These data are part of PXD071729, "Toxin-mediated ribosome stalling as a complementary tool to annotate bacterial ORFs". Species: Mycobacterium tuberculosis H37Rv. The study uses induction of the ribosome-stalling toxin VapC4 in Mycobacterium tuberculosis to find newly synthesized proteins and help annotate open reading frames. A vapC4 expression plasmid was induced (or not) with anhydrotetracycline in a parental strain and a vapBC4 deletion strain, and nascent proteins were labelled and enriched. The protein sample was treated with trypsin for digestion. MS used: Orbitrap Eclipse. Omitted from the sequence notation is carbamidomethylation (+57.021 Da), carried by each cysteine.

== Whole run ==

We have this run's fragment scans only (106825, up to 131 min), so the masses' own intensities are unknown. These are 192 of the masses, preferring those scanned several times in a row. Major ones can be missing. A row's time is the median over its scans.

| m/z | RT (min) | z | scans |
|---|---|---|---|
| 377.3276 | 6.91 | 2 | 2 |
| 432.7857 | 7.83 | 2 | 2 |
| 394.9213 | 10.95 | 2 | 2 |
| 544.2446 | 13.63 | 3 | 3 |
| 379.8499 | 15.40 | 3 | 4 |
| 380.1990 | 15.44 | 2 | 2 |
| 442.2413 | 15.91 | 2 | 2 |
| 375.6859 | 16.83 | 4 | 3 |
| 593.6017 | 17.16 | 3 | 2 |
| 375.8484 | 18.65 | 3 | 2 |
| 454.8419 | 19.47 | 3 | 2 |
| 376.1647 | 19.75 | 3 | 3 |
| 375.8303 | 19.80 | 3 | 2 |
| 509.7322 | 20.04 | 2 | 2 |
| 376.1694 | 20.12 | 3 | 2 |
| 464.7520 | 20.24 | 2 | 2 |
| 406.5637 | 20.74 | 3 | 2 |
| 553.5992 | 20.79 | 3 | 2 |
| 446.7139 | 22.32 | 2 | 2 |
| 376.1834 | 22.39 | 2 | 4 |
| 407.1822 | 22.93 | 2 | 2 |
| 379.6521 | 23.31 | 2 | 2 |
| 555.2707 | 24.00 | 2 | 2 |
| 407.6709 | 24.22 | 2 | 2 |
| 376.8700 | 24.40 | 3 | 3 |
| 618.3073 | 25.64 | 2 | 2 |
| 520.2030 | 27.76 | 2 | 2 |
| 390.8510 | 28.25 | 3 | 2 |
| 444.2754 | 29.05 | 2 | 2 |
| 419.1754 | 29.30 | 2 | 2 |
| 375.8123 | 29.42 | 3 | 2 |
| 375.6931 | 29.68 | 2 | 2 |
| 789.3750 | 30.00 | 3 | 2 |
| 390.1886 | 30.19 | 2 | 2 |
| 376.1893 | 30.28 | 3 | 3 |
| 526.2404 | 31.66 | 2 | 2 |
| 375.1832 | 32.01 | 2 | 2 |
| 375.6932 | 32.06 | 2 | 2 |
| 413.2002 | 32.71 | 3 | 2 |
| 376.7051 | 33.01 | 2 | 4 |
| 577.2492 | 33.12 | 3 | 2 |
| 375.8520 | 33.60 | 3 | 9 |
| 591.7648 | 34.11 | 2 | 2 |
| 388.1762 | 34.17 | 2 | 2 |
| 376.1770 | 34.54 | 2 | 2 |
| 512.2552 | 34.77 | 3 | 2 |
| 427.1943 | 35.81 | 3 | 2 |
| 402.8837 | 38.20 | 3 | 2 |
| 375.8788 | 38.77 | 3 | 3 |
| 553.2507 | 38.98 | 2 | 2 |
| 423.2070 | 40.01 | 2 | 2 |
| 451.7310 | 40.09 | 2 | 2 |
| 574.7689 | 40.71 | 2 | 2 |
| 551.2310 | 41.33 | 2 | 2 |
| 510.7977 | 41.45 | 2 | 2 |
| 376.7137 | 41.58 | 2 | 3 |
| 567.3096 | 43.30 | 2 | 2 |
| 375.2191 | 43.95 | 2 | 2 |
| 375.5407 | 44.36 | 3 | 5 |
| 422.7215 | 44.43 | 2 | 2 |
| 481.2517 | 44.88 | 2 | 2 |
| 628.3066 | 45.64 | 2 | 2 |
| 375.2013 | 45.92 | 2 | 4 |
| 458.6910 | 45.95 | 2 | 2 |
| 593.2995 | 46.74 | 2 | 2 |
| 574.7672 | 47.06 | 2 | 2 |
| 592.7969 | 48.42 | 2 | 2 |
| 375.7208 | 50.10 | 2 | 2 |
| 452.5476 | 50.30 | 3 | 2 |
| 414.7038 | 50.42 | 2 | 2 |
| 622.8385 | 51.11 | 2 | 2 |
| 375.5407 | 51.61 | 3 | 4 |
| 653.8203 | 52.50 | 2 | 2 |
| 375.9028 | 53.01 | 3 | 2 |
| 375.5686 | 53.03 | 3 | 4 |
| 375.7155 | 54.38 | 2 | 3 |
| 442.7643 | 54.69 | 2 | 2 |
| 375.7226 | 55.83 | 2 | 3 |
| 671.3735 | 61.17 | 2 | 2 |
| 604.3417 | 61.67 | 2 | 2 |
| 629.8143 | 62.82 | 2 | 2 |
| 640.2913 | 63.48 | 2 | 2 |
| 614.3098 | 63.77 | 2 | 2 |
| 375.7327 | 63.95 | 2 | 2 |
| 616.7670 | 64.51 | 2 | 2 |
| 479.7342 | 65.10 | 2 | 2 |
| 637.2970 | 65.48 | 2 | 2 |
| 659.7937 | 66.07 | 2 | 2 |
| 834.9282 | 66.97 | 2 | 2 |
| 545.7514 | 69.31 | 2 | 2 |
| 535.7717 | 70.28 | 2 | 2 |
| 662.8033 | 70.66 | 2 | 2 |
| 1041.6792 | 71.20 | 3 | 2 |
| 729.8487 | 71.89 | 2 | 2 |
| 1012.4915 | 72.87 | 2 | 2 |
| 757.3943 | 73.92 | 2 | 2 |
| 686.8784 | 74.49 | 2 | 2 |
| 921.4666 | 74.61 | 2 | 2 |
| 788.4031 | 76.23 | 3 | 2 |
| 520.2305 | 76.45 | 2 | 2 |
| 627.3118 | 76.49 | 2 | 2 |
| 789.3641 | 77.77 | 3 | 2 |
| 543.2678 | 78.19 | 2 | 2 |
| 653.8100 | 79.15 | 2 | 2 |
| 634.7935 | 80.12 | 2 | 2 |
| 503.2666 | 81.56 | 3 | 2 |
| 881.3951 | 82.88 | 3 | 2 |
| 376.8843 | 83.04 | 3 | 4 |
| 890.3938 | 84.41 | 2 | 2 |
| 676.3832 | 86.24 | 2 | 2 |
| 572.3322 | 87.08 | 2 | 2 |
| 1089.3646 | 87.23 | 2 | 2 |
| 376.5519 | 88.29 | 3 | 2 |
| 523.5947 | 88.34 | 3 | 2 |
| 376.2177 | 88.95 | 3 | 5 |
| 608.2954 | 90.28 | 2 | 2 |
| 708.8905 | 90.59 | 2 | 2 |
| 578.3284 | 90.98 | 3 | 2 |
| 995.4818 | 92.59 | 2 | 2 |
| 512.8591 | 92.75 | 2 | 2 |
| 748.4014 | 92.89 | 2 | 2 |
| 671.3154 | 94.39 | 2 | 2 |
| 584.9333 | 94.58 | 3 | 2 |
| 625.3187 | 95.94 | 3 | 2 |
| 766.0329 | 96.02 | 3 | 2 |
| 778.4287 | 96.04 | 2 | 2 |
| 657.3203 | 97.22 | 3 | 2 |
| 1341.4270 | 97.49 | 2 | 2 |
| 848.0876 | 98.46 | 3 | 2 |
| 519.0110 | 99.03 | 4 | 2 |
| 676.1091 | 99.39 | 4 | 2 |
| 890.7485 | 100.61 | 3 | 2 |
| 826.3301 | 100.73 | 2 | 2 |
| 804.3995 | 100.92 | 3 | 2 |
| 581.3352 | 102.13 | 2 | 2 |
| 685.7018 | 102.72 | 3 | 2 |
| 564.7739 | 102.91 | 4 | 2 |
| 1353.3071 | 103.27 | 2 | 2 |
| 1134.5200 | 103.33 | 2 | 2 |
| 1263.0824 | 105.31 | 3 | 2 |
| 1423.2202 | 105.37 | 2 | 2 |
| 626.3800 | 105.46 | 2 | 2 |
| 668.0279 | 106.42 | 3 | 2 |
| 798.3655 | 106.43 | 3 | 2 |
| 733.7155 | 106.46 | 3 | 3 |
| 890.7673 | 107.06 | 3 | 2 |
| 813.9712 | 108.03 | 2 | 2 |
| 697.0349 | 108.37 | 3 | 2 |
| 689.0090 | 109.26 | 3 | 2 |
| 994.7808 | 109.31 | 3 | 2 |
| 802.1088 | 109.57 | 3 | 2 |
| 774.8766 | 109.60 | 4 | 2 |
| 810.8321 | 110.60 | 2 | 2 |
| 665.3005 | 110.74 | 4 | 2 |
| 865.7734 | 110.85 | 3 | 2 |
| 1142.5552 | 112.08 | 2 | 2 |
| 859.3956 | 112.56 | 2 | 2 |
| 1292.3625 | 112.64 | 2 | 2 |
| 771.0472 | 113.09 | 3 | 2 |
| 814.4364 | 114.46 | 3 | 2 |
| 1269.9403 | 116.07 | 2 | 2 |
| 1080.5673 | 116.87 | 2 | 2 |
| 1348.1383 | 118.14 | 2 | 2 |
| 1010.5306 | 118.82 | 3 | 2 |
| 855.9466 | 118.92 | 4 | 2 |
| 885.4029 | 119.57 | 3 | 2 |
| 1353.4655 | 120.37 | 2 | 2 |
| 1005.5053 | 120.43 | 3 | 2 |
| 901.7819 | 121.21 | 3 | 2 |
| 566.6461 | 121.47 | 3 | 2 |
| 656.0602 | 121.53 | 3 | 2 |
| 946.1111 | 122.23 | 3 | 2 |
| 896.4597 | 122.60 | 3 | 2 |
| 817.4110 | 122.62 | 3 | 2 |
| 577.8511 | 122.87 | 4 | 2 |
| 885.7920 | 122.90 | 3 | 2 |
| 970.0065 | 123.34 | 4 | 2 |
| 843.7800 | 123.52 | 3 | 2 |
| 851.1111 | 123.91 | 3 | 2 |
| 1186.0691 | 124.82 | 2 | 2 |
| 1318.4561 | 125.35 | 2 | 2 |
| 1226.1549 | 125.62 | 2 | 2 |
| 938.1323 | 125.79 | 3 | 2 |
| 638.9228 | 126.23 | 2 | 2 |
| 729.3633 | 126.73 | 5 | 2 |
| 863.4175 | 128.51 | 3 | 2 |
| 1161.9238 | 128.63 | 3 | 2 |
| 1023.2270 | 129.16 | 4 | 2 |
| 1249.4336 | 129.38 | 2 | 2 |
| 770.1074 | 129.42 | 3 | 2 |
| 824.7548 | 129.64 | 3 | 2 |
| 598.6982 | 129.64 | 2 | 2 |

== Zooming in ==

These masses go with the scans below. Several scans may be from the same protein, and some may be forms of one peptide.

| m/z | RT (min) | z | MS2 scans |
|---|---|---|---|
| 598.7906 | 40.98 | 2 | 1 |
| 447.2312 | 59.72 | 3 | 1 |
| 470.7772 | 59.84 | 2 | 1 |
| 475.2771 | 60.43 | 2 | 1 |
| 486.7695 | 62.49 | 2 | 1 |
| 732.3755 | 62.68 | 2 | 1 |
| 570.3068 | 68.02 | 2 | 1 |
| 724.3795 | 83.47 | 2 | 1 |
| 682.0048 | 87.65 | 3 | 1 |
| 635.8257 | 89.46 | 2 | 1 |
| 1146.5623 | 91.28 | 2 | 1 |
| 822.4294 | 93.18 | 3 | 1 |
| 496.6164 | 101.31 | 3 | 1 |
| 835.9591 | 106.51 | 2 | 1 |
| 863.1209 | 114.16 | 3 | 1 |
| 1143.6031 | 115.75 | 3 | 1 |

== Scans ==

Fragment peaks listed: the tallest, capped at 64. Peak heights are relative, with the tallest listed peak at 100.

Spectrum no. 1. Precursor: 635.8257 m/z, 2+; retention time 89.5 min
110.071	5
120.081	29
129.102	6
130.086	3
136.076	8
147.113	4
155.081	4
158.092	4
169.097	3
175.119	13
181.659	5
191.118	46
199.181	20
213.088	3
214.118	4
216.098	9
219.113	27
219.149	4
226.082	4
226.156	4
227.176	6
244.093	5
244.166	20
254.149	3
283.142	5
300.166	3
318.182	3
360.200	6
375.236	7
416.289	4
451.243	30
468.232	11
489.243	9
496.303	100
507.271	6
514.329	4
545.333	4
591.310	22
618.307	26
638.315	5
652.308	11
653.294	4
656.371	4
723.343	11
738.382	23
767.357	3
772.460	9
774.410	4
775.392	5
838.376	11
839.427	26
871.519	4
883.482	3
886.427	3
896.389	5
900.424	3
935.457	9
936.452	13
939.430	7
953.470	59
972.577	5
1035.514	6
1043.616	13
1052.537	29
Ion assignments: 120.08 [F immonium]; 158.09 [y1-NH3]; 175.12 [y1]; 191.12 [a2]; 214.12 [int(VN)]; 216.10 [int(NT)]; 219.11 [b2]; 318.18 [b3]; 375.24 [y3]; 468.23 [y8-H2O++]; 591.31 [y5]; 738.38 [y6]; 839.43 [y7]; 935.46 [y8-H2O]; 936.45 [y8-NH3]; 953.47 [y8]; 1035.51 [y9-NH3]; 1052.54 [y9]
Suggested sequence: AFVNTFSESLR, probability 99%
Source protein: Probable short-chain type dehydrogenase/reductase (Rv2509, I6Y9I3)
Probably co-isolated: LIATVVQEGVLK (2+, m/z 635.39): 147.11 [y1]; 227.18 [b2]; 416.29 [y4]; 545.33 [y5]; 772.46 [y7]; 972.58 [y9]; 1043.62 [y10]

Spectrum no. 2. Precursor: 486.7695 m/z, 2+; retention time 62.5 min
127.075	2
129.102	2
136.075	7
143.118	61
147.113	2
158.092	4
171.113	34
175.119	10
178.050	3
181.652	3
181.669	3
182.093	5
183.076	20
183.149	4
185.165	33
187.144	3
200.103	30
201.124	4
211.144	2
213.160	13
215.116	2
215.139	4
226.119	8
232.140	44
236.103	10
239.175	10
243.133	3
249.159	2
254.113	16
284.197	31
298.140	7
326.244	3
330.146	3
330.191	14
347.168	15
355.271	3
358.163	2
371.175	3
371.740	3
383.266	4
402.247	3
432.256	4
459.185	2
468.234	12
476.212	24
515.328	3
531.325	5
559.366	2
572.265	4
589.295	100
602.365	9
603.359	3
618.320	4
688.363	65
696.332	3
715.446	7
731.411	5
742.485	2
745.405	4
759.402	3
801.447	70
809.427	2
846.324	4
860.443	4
Ion assignments: 158.09 [y1-NH3]; 175.12 [y1]; 215.12 [y2-NH3]; 232.14 [y2]; 371.18 [b3]; 432.26 [y4]; 531.33 [y5]; 602.37 [y6]; 715.45 [y7]
Suggested sequence: CPIAVLSGR, probability 90%
Source protein: Trehalose-phosphate phosphatase (otsB, P9WFZ5)
Probably co-isolated: AVLVLEDGR (2+, m/z 486.28): 171.11 [b2]; 284.20 [b3]; 347.17 [y3]; 383.27 [b4]; 476.21 [y4]; 589.30 [y5]; 688.36 [y6]; 801.45 [y7]

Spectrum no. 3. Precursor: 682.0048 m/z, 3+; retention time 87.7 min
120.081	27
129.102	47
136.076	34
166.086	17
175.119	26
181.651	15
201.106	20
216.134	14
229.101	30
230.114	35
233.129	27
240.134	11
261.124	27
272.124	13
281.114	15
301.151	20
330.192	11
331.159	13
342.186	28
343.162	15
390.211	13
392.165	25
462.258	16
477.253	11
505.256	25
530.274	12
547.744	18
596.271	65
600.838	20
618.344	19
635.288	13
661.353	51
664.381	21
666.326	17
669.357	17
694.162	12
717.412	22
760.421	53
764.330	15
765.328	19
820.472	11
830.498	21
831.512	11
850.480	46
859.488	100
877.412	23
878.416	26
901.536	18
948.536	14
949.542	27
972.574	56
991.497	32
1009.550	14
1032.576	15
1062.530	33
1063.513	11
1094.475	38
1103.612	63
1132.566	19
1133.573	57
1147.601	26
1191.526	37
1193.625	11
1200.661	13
Ion assignments: 120.08 [F immonium]; 175.12 [y1]; 272.12 [b3]; 343.16 [b4]; 390.21 [y4]; 547.74 [y10++]; 596.27 [y11++]; 666.33 [y6]; 669.36 [b8]; 764.33 [y7-NH3]; 1094.48 [y10]; 1191.53 [y11]
Suggested sequence: AAEAAAIAALPPSEDFESGAR, probability 90%
Source protein: Trk system potassium uptake protein TrkA (ceoB, I6XF25)
Probably co-isolated: YPMIVVAQTVDK (2+, m/z 682.37): 261.12 [b2]; 392.17 [b3]; 462.26 [y4]; 661.35 [y6]; 760.42 [y7]; 859.49 [y8]; 972.57 [y9]; 1103.61 [y10]; 1200.66 [y11]

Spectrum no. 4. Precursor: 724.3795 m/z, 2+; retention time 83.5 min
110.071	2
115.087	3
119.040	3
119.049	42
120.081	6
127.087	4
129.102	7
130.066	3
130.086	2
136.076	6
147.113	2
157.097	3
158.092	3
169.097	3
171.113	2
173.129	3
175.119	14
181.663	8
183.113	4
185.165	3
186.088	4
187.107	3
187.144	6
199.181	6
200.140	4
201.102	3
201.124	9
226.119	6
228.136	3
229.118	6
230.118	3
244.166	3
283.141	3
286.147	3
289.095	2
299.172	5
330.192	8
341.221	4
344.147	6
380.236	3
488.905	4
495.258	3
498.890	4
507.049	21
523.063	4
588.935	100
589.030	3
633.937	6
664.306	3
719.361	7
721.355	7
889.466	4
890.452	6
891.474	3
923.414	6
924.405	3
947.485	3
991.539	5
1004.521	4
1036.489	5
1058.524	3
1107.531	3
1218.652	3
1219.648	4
Ion assignments: 129.10 [y1-H2O]; 130.09 [y1-NH3]; 147.11 [y1]; 199.18 [a2]; 200.14 [y2-H2O]; 201.12 [y2-NH3]; 341.22 [b3]; 664.31 [y6]; 923.41 [y8]; 1036.49 [y9]; 1107.53 [y10]
Suggested sequence: LLNALMQDTETAK, probability 90%
Source protein: Trk system potassium uptake protein TrkA (ceoB, I6XF25)

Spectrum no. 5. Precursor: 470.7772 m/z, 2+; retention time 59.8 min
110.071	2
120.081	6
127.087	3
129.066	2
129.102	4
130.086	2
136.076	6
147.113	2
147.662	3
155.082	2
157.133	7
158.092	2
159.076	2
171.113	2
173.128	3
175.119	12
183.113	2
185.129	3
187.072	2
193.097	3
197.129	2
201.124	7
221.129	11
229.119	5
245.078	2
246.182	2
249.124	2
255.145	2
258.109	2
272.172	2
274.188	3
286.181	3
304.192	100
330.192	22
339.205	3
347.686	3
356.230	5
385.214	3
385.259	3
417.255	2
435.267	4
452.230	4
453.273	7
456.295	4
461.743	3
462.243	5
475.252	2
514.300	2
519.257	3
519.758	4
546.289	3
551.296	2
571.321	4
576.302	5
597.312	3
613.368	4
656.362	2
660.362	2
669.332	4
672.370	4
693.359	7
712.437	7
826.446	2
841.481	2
Ion assignments: 158.09 [y1-NH3]; 175.12 [y1]; 201.12 [a2]; 229.12 [b2]; 385.26 [y3]; 514.30 [y4]; 613.37 [y5]; 712.44 [y6]; 841.48 [y7]
Suggested sequence: VEVVEPLR, probability 85%; none of these, probability 15%
Source protein: Conserved protein (Rv3169, O53319)
Probably co-isolated: LGPTDALPR (2+, m/z 470.27): 171.11 [b2]; 272.17 [y2]; 456.30 [y4]; 571.32 [y5]; 672.37 [y6]; 826.45 [y8]

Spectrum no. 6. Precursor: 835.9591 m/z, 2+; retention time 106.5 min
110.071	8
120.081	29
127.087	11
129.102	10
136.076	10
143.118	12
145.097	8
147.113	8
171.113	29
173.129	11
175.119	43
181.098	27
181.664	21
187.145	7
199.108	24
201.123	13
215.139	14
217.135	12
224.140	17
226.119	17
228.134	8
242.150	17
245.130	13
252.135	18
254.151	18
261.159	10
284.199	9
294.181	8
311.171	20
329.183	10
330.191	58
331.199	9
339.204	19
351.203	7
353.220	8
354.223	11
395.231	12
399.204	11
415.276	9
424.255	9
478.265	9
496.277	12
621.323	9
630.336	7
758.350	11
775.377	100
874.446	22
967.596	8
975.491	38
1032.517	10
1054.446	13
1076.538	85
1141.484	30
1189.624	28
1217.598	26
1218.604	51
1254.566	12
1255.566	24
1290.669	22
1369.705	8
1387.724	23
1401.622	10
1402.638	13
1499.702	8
Ion assignments: 143.12 [a2]; 171.11 [b2]; 175.12 [y1]; 284.20 [b3]; 758.35 [y6-NH3]; 775.38 [y6]; 874.45 [y7]; 975.49 [y8]; 1076.54 [y9]; 1189.62 [y10]; 1290.67 [y11]; 1369.71 [y12-H2O]; 1387.72 [y12]
Suggested sequence: LGIPTITTVPWTTDR, probability 99%
Source protein: Trk system potassium uptake protein TrkA (ceoB, I6XF25)

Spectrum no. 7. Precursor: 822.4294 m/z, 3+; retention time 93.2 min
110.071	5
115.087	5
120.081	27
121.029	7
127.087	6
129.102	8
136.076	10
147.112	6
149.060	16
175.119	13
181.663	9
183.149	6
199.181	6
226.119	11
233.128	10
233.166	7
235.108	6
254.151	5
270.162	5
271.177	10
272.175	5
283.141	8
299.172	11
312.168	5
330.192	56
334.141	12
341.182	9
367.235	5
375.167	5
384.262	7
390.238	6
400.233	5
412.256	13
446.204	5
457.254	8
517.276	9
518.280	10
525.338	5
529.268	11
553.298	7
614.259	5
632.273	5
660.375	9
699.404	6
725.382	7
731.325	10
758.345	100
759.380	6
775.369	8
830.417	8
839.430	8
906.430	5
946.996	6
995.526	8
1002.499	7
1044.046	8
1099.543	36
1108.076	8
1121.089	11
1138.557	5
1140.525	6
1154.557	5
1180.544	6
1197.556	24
Ion assignments: 129.10 [y1-H2O]; 136.08 [Y immonium]; 147.11 [y1]; 271.18 [a4]; 299.17 [b4]; 384.26 [a5]; 390.24 [y4]; 412.26 [b5]; 525.34 [b6]; 553.30 [y5]; 725.38 [y7]; 839.43 [y8]; 1002.50 [y9]; 1099.54 [y10]
Suggested sequence: AGGILISGSAAGNSPIPYNATYAATK, probability 90%
Source protein: Probable short-chain type dehydrogenase/reductase (Rv2509, I6Y9I3)

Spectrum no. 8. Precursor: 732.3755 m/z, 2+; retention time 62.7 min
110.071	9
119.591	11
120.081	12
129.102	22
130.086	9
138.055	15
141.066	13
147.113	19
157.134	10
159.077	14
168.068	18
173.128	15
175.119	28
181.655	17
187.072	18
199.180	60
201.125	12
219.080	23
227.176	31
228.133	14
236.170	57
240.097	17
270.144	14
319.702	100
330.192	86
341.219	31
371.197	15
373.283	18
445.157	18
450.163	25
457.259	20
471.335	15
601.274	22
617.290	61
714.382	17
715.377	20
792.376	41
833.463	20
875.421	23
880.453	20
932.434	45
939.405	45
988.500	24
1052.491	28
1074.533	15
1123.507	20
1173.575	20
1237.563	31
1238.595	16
Relative to scan 4, this peptide measures about 15.99 Da heavier. The peaks in common include that scan's b3 and y1. Moved by the same mass: scan 4's y8 to 939.41, y9 to 1052.49.
Ion assignments: 129.10 [y1-H2O]; 130.09 [y1-NH3]; 147.11 [y1]; 199.18 [a2]; 201.13 [y2-NH3]; 227.18 [b2]; 341.22 [b3]; 792.38 [y7]; 939.41 [y8]; 988.50 [y9-CH4SO]; 1052.49 [y9]; 1173.58 [y11-CH4SO]; 1237.56 [y11]
Suggested sequence: LLNALM[Oxidation]QDTETAK, probability 99%
Source protein: Trk system potassium uptake protein TrkA (ceoB, I6XF25)

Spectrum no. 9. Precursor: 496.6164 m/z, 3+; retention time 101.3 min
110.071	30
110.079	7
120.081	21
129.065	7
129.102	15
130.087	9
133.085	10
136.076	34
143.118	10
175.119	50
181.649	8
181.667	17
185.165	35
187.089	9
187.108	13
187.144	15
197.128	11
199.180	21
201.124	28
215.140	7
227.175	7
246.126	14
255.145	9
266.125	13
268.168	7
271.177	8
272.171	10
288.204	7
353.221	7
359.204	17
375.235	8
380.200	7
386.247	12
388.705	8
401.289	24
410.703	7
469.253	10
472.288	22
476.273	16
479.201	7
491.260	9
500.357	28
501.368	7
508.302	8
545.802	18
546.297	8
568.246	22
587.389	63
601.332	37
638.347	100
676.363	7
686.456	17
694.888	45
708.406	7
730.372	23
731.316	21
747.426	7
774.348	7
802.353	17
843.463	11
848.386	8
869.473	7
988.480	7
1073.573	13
Ion assignments: 120.08 [F immonium]; 175.12 [y1]; 185.17 [a2]; 271.18 [y2-NH3]; 288.20 [y2]; 386.25 [y6++]; 401.29 [y3]; 500.36 [y4]; 545.80 [y9++]; 638.35 [y11++]; 694.89 [y12++]; 988.48 [b9]; 1073.57 [y9-NH3]
Suggested sequence: VLGQGFDRDVLLR, probability 99%
Source protein: Trk system potassium uptake protein TrkA (ceoB, I6XF25)
Probably co-isolated: LLGVTCLEELSPR (3+, m/z 496.27): 227.18 [b2]; 272.17 [y2]; 359.20 [y3]; 472.29 [y4]; 601.33 [y5]; 730.37 [y6]; 843.46 [y7]

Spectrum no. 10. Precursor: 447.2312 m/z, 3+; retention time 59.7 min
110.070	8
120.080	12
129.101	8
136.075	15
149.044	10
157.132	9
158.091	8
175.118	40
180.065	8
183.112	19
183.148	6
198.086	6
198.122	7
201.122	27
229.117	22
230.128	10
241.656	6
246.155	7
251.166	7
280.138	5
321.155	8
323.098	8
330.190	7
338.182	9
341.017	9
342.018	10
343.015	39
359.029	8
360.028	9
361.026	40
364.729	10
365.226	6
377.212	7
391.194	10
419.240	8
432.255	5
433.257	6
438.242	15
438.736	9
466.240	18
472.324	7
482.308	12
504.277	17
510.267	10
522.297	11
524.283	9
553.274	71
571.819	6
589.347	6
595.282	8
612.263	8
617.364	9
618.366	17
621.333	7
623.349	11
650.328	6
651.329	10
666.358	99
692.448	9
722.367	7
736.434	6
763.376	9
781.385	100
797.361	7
Ion assignments: 110.07 [H immonium]; 120.08 [F immonium]; 158.09 [y1-NH3]; 175.12 [y1]; 280.14 [b3]; 377.21 [y3]; 524.28 [y4]; 621.33 [y5]
Suggested sequence: AAHPLNDPFTTR, probability 90%
Source protein: Isoniazid-induced protein IniC (iniC, P9WJ95)
Probably co-isolated: LDLSQYR (2+, m/z 447.74): 229.12 [b2]; 338.18 [y2]; 466.24 [y3]; 553.27 [y4]; 666.36 [y5]; 781.39 [y6]

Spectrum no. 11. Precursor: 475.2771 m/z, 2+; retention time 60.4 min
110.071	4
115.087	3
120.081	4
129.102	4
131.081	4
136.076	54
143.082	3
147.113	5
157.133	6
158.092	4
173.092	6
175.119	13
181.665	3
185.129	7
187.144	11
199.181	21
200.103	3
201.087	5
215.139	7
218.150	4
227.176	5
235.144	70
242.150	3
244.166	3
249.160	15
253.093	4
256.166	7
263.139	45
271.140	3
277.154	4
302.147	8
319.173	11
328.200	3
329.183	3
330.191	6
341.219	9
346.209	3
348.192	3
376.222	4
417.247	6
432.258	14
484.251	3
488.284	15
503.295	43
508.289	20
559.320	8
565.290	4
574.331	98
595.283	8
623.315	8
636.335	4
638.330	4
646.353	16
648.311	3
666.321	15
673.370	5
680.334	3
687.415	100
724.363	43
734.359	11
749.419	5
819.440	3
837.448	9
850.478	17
Ion assignments: 115.09 [int(AA-CO)]; 136.08 [Y immonium]; 143.08 [int(AA)]; 157.13 [int(IA-CO)]; 158.09 [y1-NH3]; 175.12 [y1]; 185.13 [int(IA)]; 235.14 [a2]; 249.16 [int(YI-CO)]; 256.17 [int(IAA)]; 263.14 [b2]; 277.15 [int(YI)]; 302.15 [y3-NH3]; 319.17 [y3]; 329.18 [int(AISG)]; 348.19 [int(YIA)]; 376.22 [b3]; 432.26 [y4]; 503.30 [y5]; 574.33 [y6]; 687.42 [y7]; 850.48 [y8]
Suggested sequence: VYIAAISGR, probability 99%
Source protein: Trk system potassium uptake protein TrkA (ceoB, I6XF25)
Probably co-isolated: TLHDQALSAAAQAK (3+, m/z 475.59): 147.11 [y1]; 215.14 [b2]; 218.15 [y2]; 346.21 [y3]; 417.25 [y4]; 488.28 [y5]; 559.32 [y6]; 595.28 [b5]; 646.35 [y7]; 666.32 [b6]

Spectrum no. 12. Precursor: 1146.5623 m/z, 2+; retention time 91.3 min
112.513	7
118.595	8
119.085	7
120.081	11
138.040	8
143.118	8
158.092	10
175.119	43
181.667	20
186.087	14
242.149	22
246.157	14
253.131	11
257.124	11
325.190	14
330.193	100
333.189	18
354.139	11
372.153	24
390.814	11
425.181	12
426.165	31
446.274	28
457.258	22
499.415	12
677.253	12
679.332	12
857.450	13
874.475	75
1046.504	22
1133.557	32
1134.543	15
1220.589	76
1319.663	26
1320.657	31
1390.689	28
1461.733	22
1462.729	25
Ion assignments: 120.08 [F immonium]; 158.09 [y1-NH3]; 175.12 [y1]; 186.09 [int(QG)]; 242.15 [b3]; 246.16 [y2]; 257.12 [int(QGA)]; 333.19 [y3]; 372.15 [int(QGAD)]; 446.27 [y4]; 857.45 [y8-NH3]; 874.48 [y8]; 1133.56 [y11]; 1220.59 [y12]; 1319.66 [y13]; 1320.66 [y13 M+1]; 1390.69 [y14]; 1461.73 [y15]; 1462.73 [y15 M+1]
Suggested sequence: AGIQGADAFAAVSSGDNSNIISAR, probability 99%
Source protein: Trk system potassium uptake protein TrkA (ceoB, I6XF25)

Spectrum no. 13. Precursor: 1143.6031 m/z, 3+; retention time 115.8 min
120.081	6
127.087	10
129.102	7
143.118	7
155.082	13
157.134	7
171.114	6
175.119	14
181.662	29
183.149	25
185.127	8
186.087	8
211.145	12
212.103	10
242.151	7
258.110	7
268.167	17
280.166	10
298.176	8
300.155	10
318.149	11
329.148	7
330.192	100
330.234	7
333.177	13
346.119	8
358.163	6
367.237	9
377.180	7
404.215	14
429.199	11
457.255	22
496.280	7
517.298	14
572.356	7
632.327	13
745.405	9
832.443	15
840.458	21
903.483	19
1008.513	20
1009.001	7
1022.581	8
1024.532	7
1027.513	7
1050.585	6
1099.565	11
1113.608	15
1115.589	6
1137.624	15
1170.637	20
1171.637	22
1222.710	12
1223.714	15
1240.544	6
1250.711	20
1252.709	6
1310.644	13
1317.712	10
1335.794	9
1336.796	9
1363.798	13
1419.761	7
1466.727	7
Ion assignments: 120.08 [F immonium]; 129.10 [y1-H2O]; 157.13 [a2]; 185.13 [b2]; 242.15 [int(LAG)]; 258.11 [int(AGE)]; 268.17 [int(GPI)]; 280.17 [int(PIS-H2O)]; 298.18 [int(PIS)]; 300.16 [b3]; 333.18 [y3]; 346.12 [int(CAN)]; 358.16 [int(DEL)]; 377.18 [int(ATFG)]; 404.22 [y4]; 429.20 [b4]; 517.30 [y5]; 632.33 [y6]; 745.41 [y7]; 832.44 [y8]; 840.46 [b8]; 903.48 [y9]; 1050.59 [b10]; 1113.61 [y11]; 1137.62 [b11]; 1170.64 [y12]; 1171.64 [y12 M+1]; 1222.71 [a12]; 1223.71 [a12 M+1]; 1250.71 [b12]; 1317.71 [y13]; 1335.79 [a13]; 1336.80 [a13 M+1]; 1363.80 [b13]
Suggested sequence: LADELAARPISILCANAGTATFGPIASLDLAGEK selected as M+2, probability 75%; LADELAARPISILCAN[Deamidated]AGTATFGPIASLDLAGEK selected as M+1, probability 20%
Source protein: Probable short-chain type dehydrogenase/reductase (Rv2509, I6Y9I3)

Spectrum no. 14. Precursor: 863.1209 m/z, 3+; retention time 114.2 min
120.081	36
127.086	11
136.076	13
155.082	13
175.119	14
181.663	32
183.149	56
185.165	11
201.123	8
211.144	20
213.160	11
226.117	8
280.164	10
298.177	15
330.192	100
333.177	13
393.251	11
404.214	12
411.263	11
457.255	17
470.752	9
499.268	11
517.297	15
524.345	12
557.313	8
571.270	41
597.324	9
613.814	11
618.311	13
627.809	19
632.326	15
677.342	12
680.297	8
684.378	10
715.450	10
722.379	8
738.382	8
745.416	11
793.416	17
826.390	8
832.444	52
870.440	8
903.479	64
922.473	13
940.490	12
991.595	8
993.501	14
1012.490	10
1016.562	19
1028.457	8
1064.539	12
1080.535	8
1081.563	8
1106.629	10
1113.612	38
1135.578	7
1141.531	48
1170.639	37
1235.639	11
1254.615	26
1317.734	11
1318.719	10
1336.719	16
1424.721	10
Ion assignments: 120.08 [F immonium]; 127.09 [int(GP-CO)]; 155.08 [int(GP)]; 183.15 [a2]; 201.12 [int(IS)]; 211.14 [b2]; 280.16 [b3-H2O]; 298.18 [b3]; 333.18 [y3]; 393.25 [b4-H2O]; 404.21 [y4]; 411.26 [b4]; 517.30 [y5]; 524.35 [b5]; 557.31 [y11++]; 597.32 [int(PIASLD)]; 632.33 [y6]; 684.38 [b6]; 745.42 [y7]; 832.44 [y8]; 903.48 [y9]; 922.47 [b9-H2O]; 940.49 [b9]; 1016.56 [y10]; 1080.54 [b11-H2O]; 1113.61 [y11]; 1170.64 [y12]
Suggested sequence: PISILCANAGTATFGPIASLDLAGEK, probability 99%
Source protein: Probable short-chain type dehydrogenase/reductase (Rv2509, I6Y9I3)

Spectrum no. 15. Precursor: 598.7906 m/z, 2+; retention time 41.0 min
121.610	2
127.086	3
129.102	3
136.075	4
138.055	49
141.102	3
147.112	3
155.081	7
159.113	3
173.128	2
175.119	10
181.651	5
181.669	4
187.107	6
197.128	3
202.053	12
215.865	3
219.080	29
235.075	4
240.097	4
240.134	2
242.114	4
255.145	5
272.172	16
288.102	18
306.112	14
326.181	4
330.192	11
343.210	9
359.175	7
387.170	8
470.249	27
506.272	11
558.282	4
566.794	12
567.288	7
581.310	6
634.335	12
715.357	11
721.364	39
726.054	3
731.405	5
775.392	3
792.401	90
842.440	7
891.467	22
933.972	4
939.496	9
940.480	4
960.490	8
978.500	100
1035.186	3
Ion assignments: 136.08 [Y immonium]; 155.08 [b2-CH4SO]; 159.11 [int(SV-CO)]; 175.12 [y1]; 187.11 [int(SV)]; 219.08 [b2]; 235.08 [int(M[Oxidation]S)]; 242.11 [b3-CH4SO]; 255.15 [y2-NH3]; 272.17 [y2]; 288.10 [b3-H2O]; 306.11 [b3]; 326.18 [y3-NH3]; 343.21 [y3]; 387.17 [b4-H2O]; 506.27 [y4]; 566.79 [precursor-CH4SO++]; 634.34 [y5]; 721.36 [y6]; 792.40 [y7]; 891.47 [y8]; 960.49 [y9-H2O]; 978.50 [y9]
Suggested sequence: AM[Oxidation]SVASQYAPR, probability 99%
Source protein: Probable short-chain type dehydrogenase/reductase (Rv2509, I6Y9I3)

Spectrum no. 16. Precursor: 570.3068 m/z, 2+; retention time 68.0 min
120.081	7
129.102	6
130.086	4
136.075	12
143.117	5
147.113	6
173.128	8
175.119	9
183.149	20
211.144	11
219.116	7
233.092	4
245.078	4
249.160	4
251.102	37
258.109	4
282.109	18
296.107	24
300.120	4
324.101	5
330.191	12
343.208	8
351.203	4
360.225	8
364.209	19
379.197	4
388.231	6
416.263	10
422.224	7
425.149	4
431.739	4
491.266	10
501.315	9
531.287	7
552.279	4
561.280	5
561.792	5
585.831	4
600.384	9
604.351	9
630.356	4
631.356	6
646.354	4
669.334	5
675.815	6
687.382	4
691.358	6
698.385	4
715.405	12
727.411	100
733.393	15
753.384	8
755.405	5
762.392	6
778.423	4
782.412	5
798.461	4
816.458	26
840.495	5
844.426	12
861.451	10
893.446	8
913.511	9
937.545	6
Ion assignments: 175.12 [y1]; 282.11 [b3-H2O]; 300.12 [b3]; 364.21 [y7++]; 416.26 [y4]; 531.29 [y5]; 561.79 [precursor-NH3++]; 630.36 [y6]; 727.41 [y7]; 840.50 [y8]; 937.55 [y9]
Suggested sequence: DSPLPVDAGIR, probability 99%
Source protein: Isoniazid-induced protein IniC (iniC, P9WJ95)
Probably co-isolated: DYQELMNVK (2+, m/z 570.27): 147.11 [y1]; 360.23 [y3]; 491.27 [y4]; 604.35 [y5]; 733.39 [y6]; 861.45 [y7]

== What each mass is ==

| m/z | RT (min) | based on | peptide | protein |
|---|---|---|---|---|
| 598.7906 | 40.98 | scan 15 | AM[Oxidation]SVASQYAPR | Probable short-chain type dehydrogenase/reductase (I6Y9I3) |
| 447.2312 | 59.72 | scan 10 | AAHPLNDPFTTR | iniC |
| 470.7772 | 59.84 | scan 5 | VEVVEPLR | Conserved protein (O53319) |
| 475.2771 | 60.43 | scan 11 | VYIAAISGR | ceoB |
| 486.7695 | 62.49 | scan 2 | CPIAVLSGR | otsB |
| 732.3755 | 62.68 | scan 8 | LLNALM[Oxidation]QDTETAK | ceoB |
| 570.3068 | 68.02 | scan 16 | DSPLPVDAGIR | iniC |
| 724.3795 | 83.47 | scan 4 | LLNALMQDTETAK | ceoB |
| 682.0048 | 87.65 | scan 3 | AAEAAAIAALPPSEDFESGAR | ceoB |
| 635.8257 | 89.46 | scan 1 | AFVNTFSESLR | Probable short-chain type dehydrogenase/reductase (I6Y9I3) |
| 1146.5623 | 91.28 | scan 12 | AGIQGADAFAAVSSGDNSNIISAR | ceoB |
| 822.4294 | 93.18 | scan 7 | AGGILISGSAAGNSPIPYNATYAATK | Probable short-chain type dehydrogenase/reductase (I6Y9I3) |
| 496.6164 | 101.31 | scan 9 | VLGQGFDRDVLLR | ceoB |
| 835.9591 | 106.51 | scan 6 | LGIPTITTVPWTTDR | ceoB |
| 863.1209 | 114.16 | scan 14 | PISILCANAGTATFGPIASLDLAGEK | Probable short-chain type dehydrogenase/reductase (I6Y9I3) |
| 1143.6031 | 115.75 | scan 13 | LADELAARPISILCANAGTATFGPIASLDLAGEK selected as M+2 (uncertain) | Probable short-chain type dehydrogenase/reductase (I6Y9I3) |

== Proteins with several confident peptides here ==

- Scans 1, 7, 13, 14 and 15: 5 peptides of Probable short-chain type dehydrogenase/reductase (Rv2509, I6Y9I3). These scans cover residues 77-110, 136-172 and 241-251 of its 268 residues.
- Scans 3, 4, 6, 8, 9, 11 and 12: 6 peptides of Trk system potassium uptake protein TrkA (ceoB, I6XF25). These scans cover residues 48-84, 111-138 and 197-226 of its 227 residues.
- Scans 10 and 16: 2 peptides of Isoniazid-induced protein IniC (iniC, P9WJ95). These scans cover residues 293-303 and 462-473 of its 493 residues.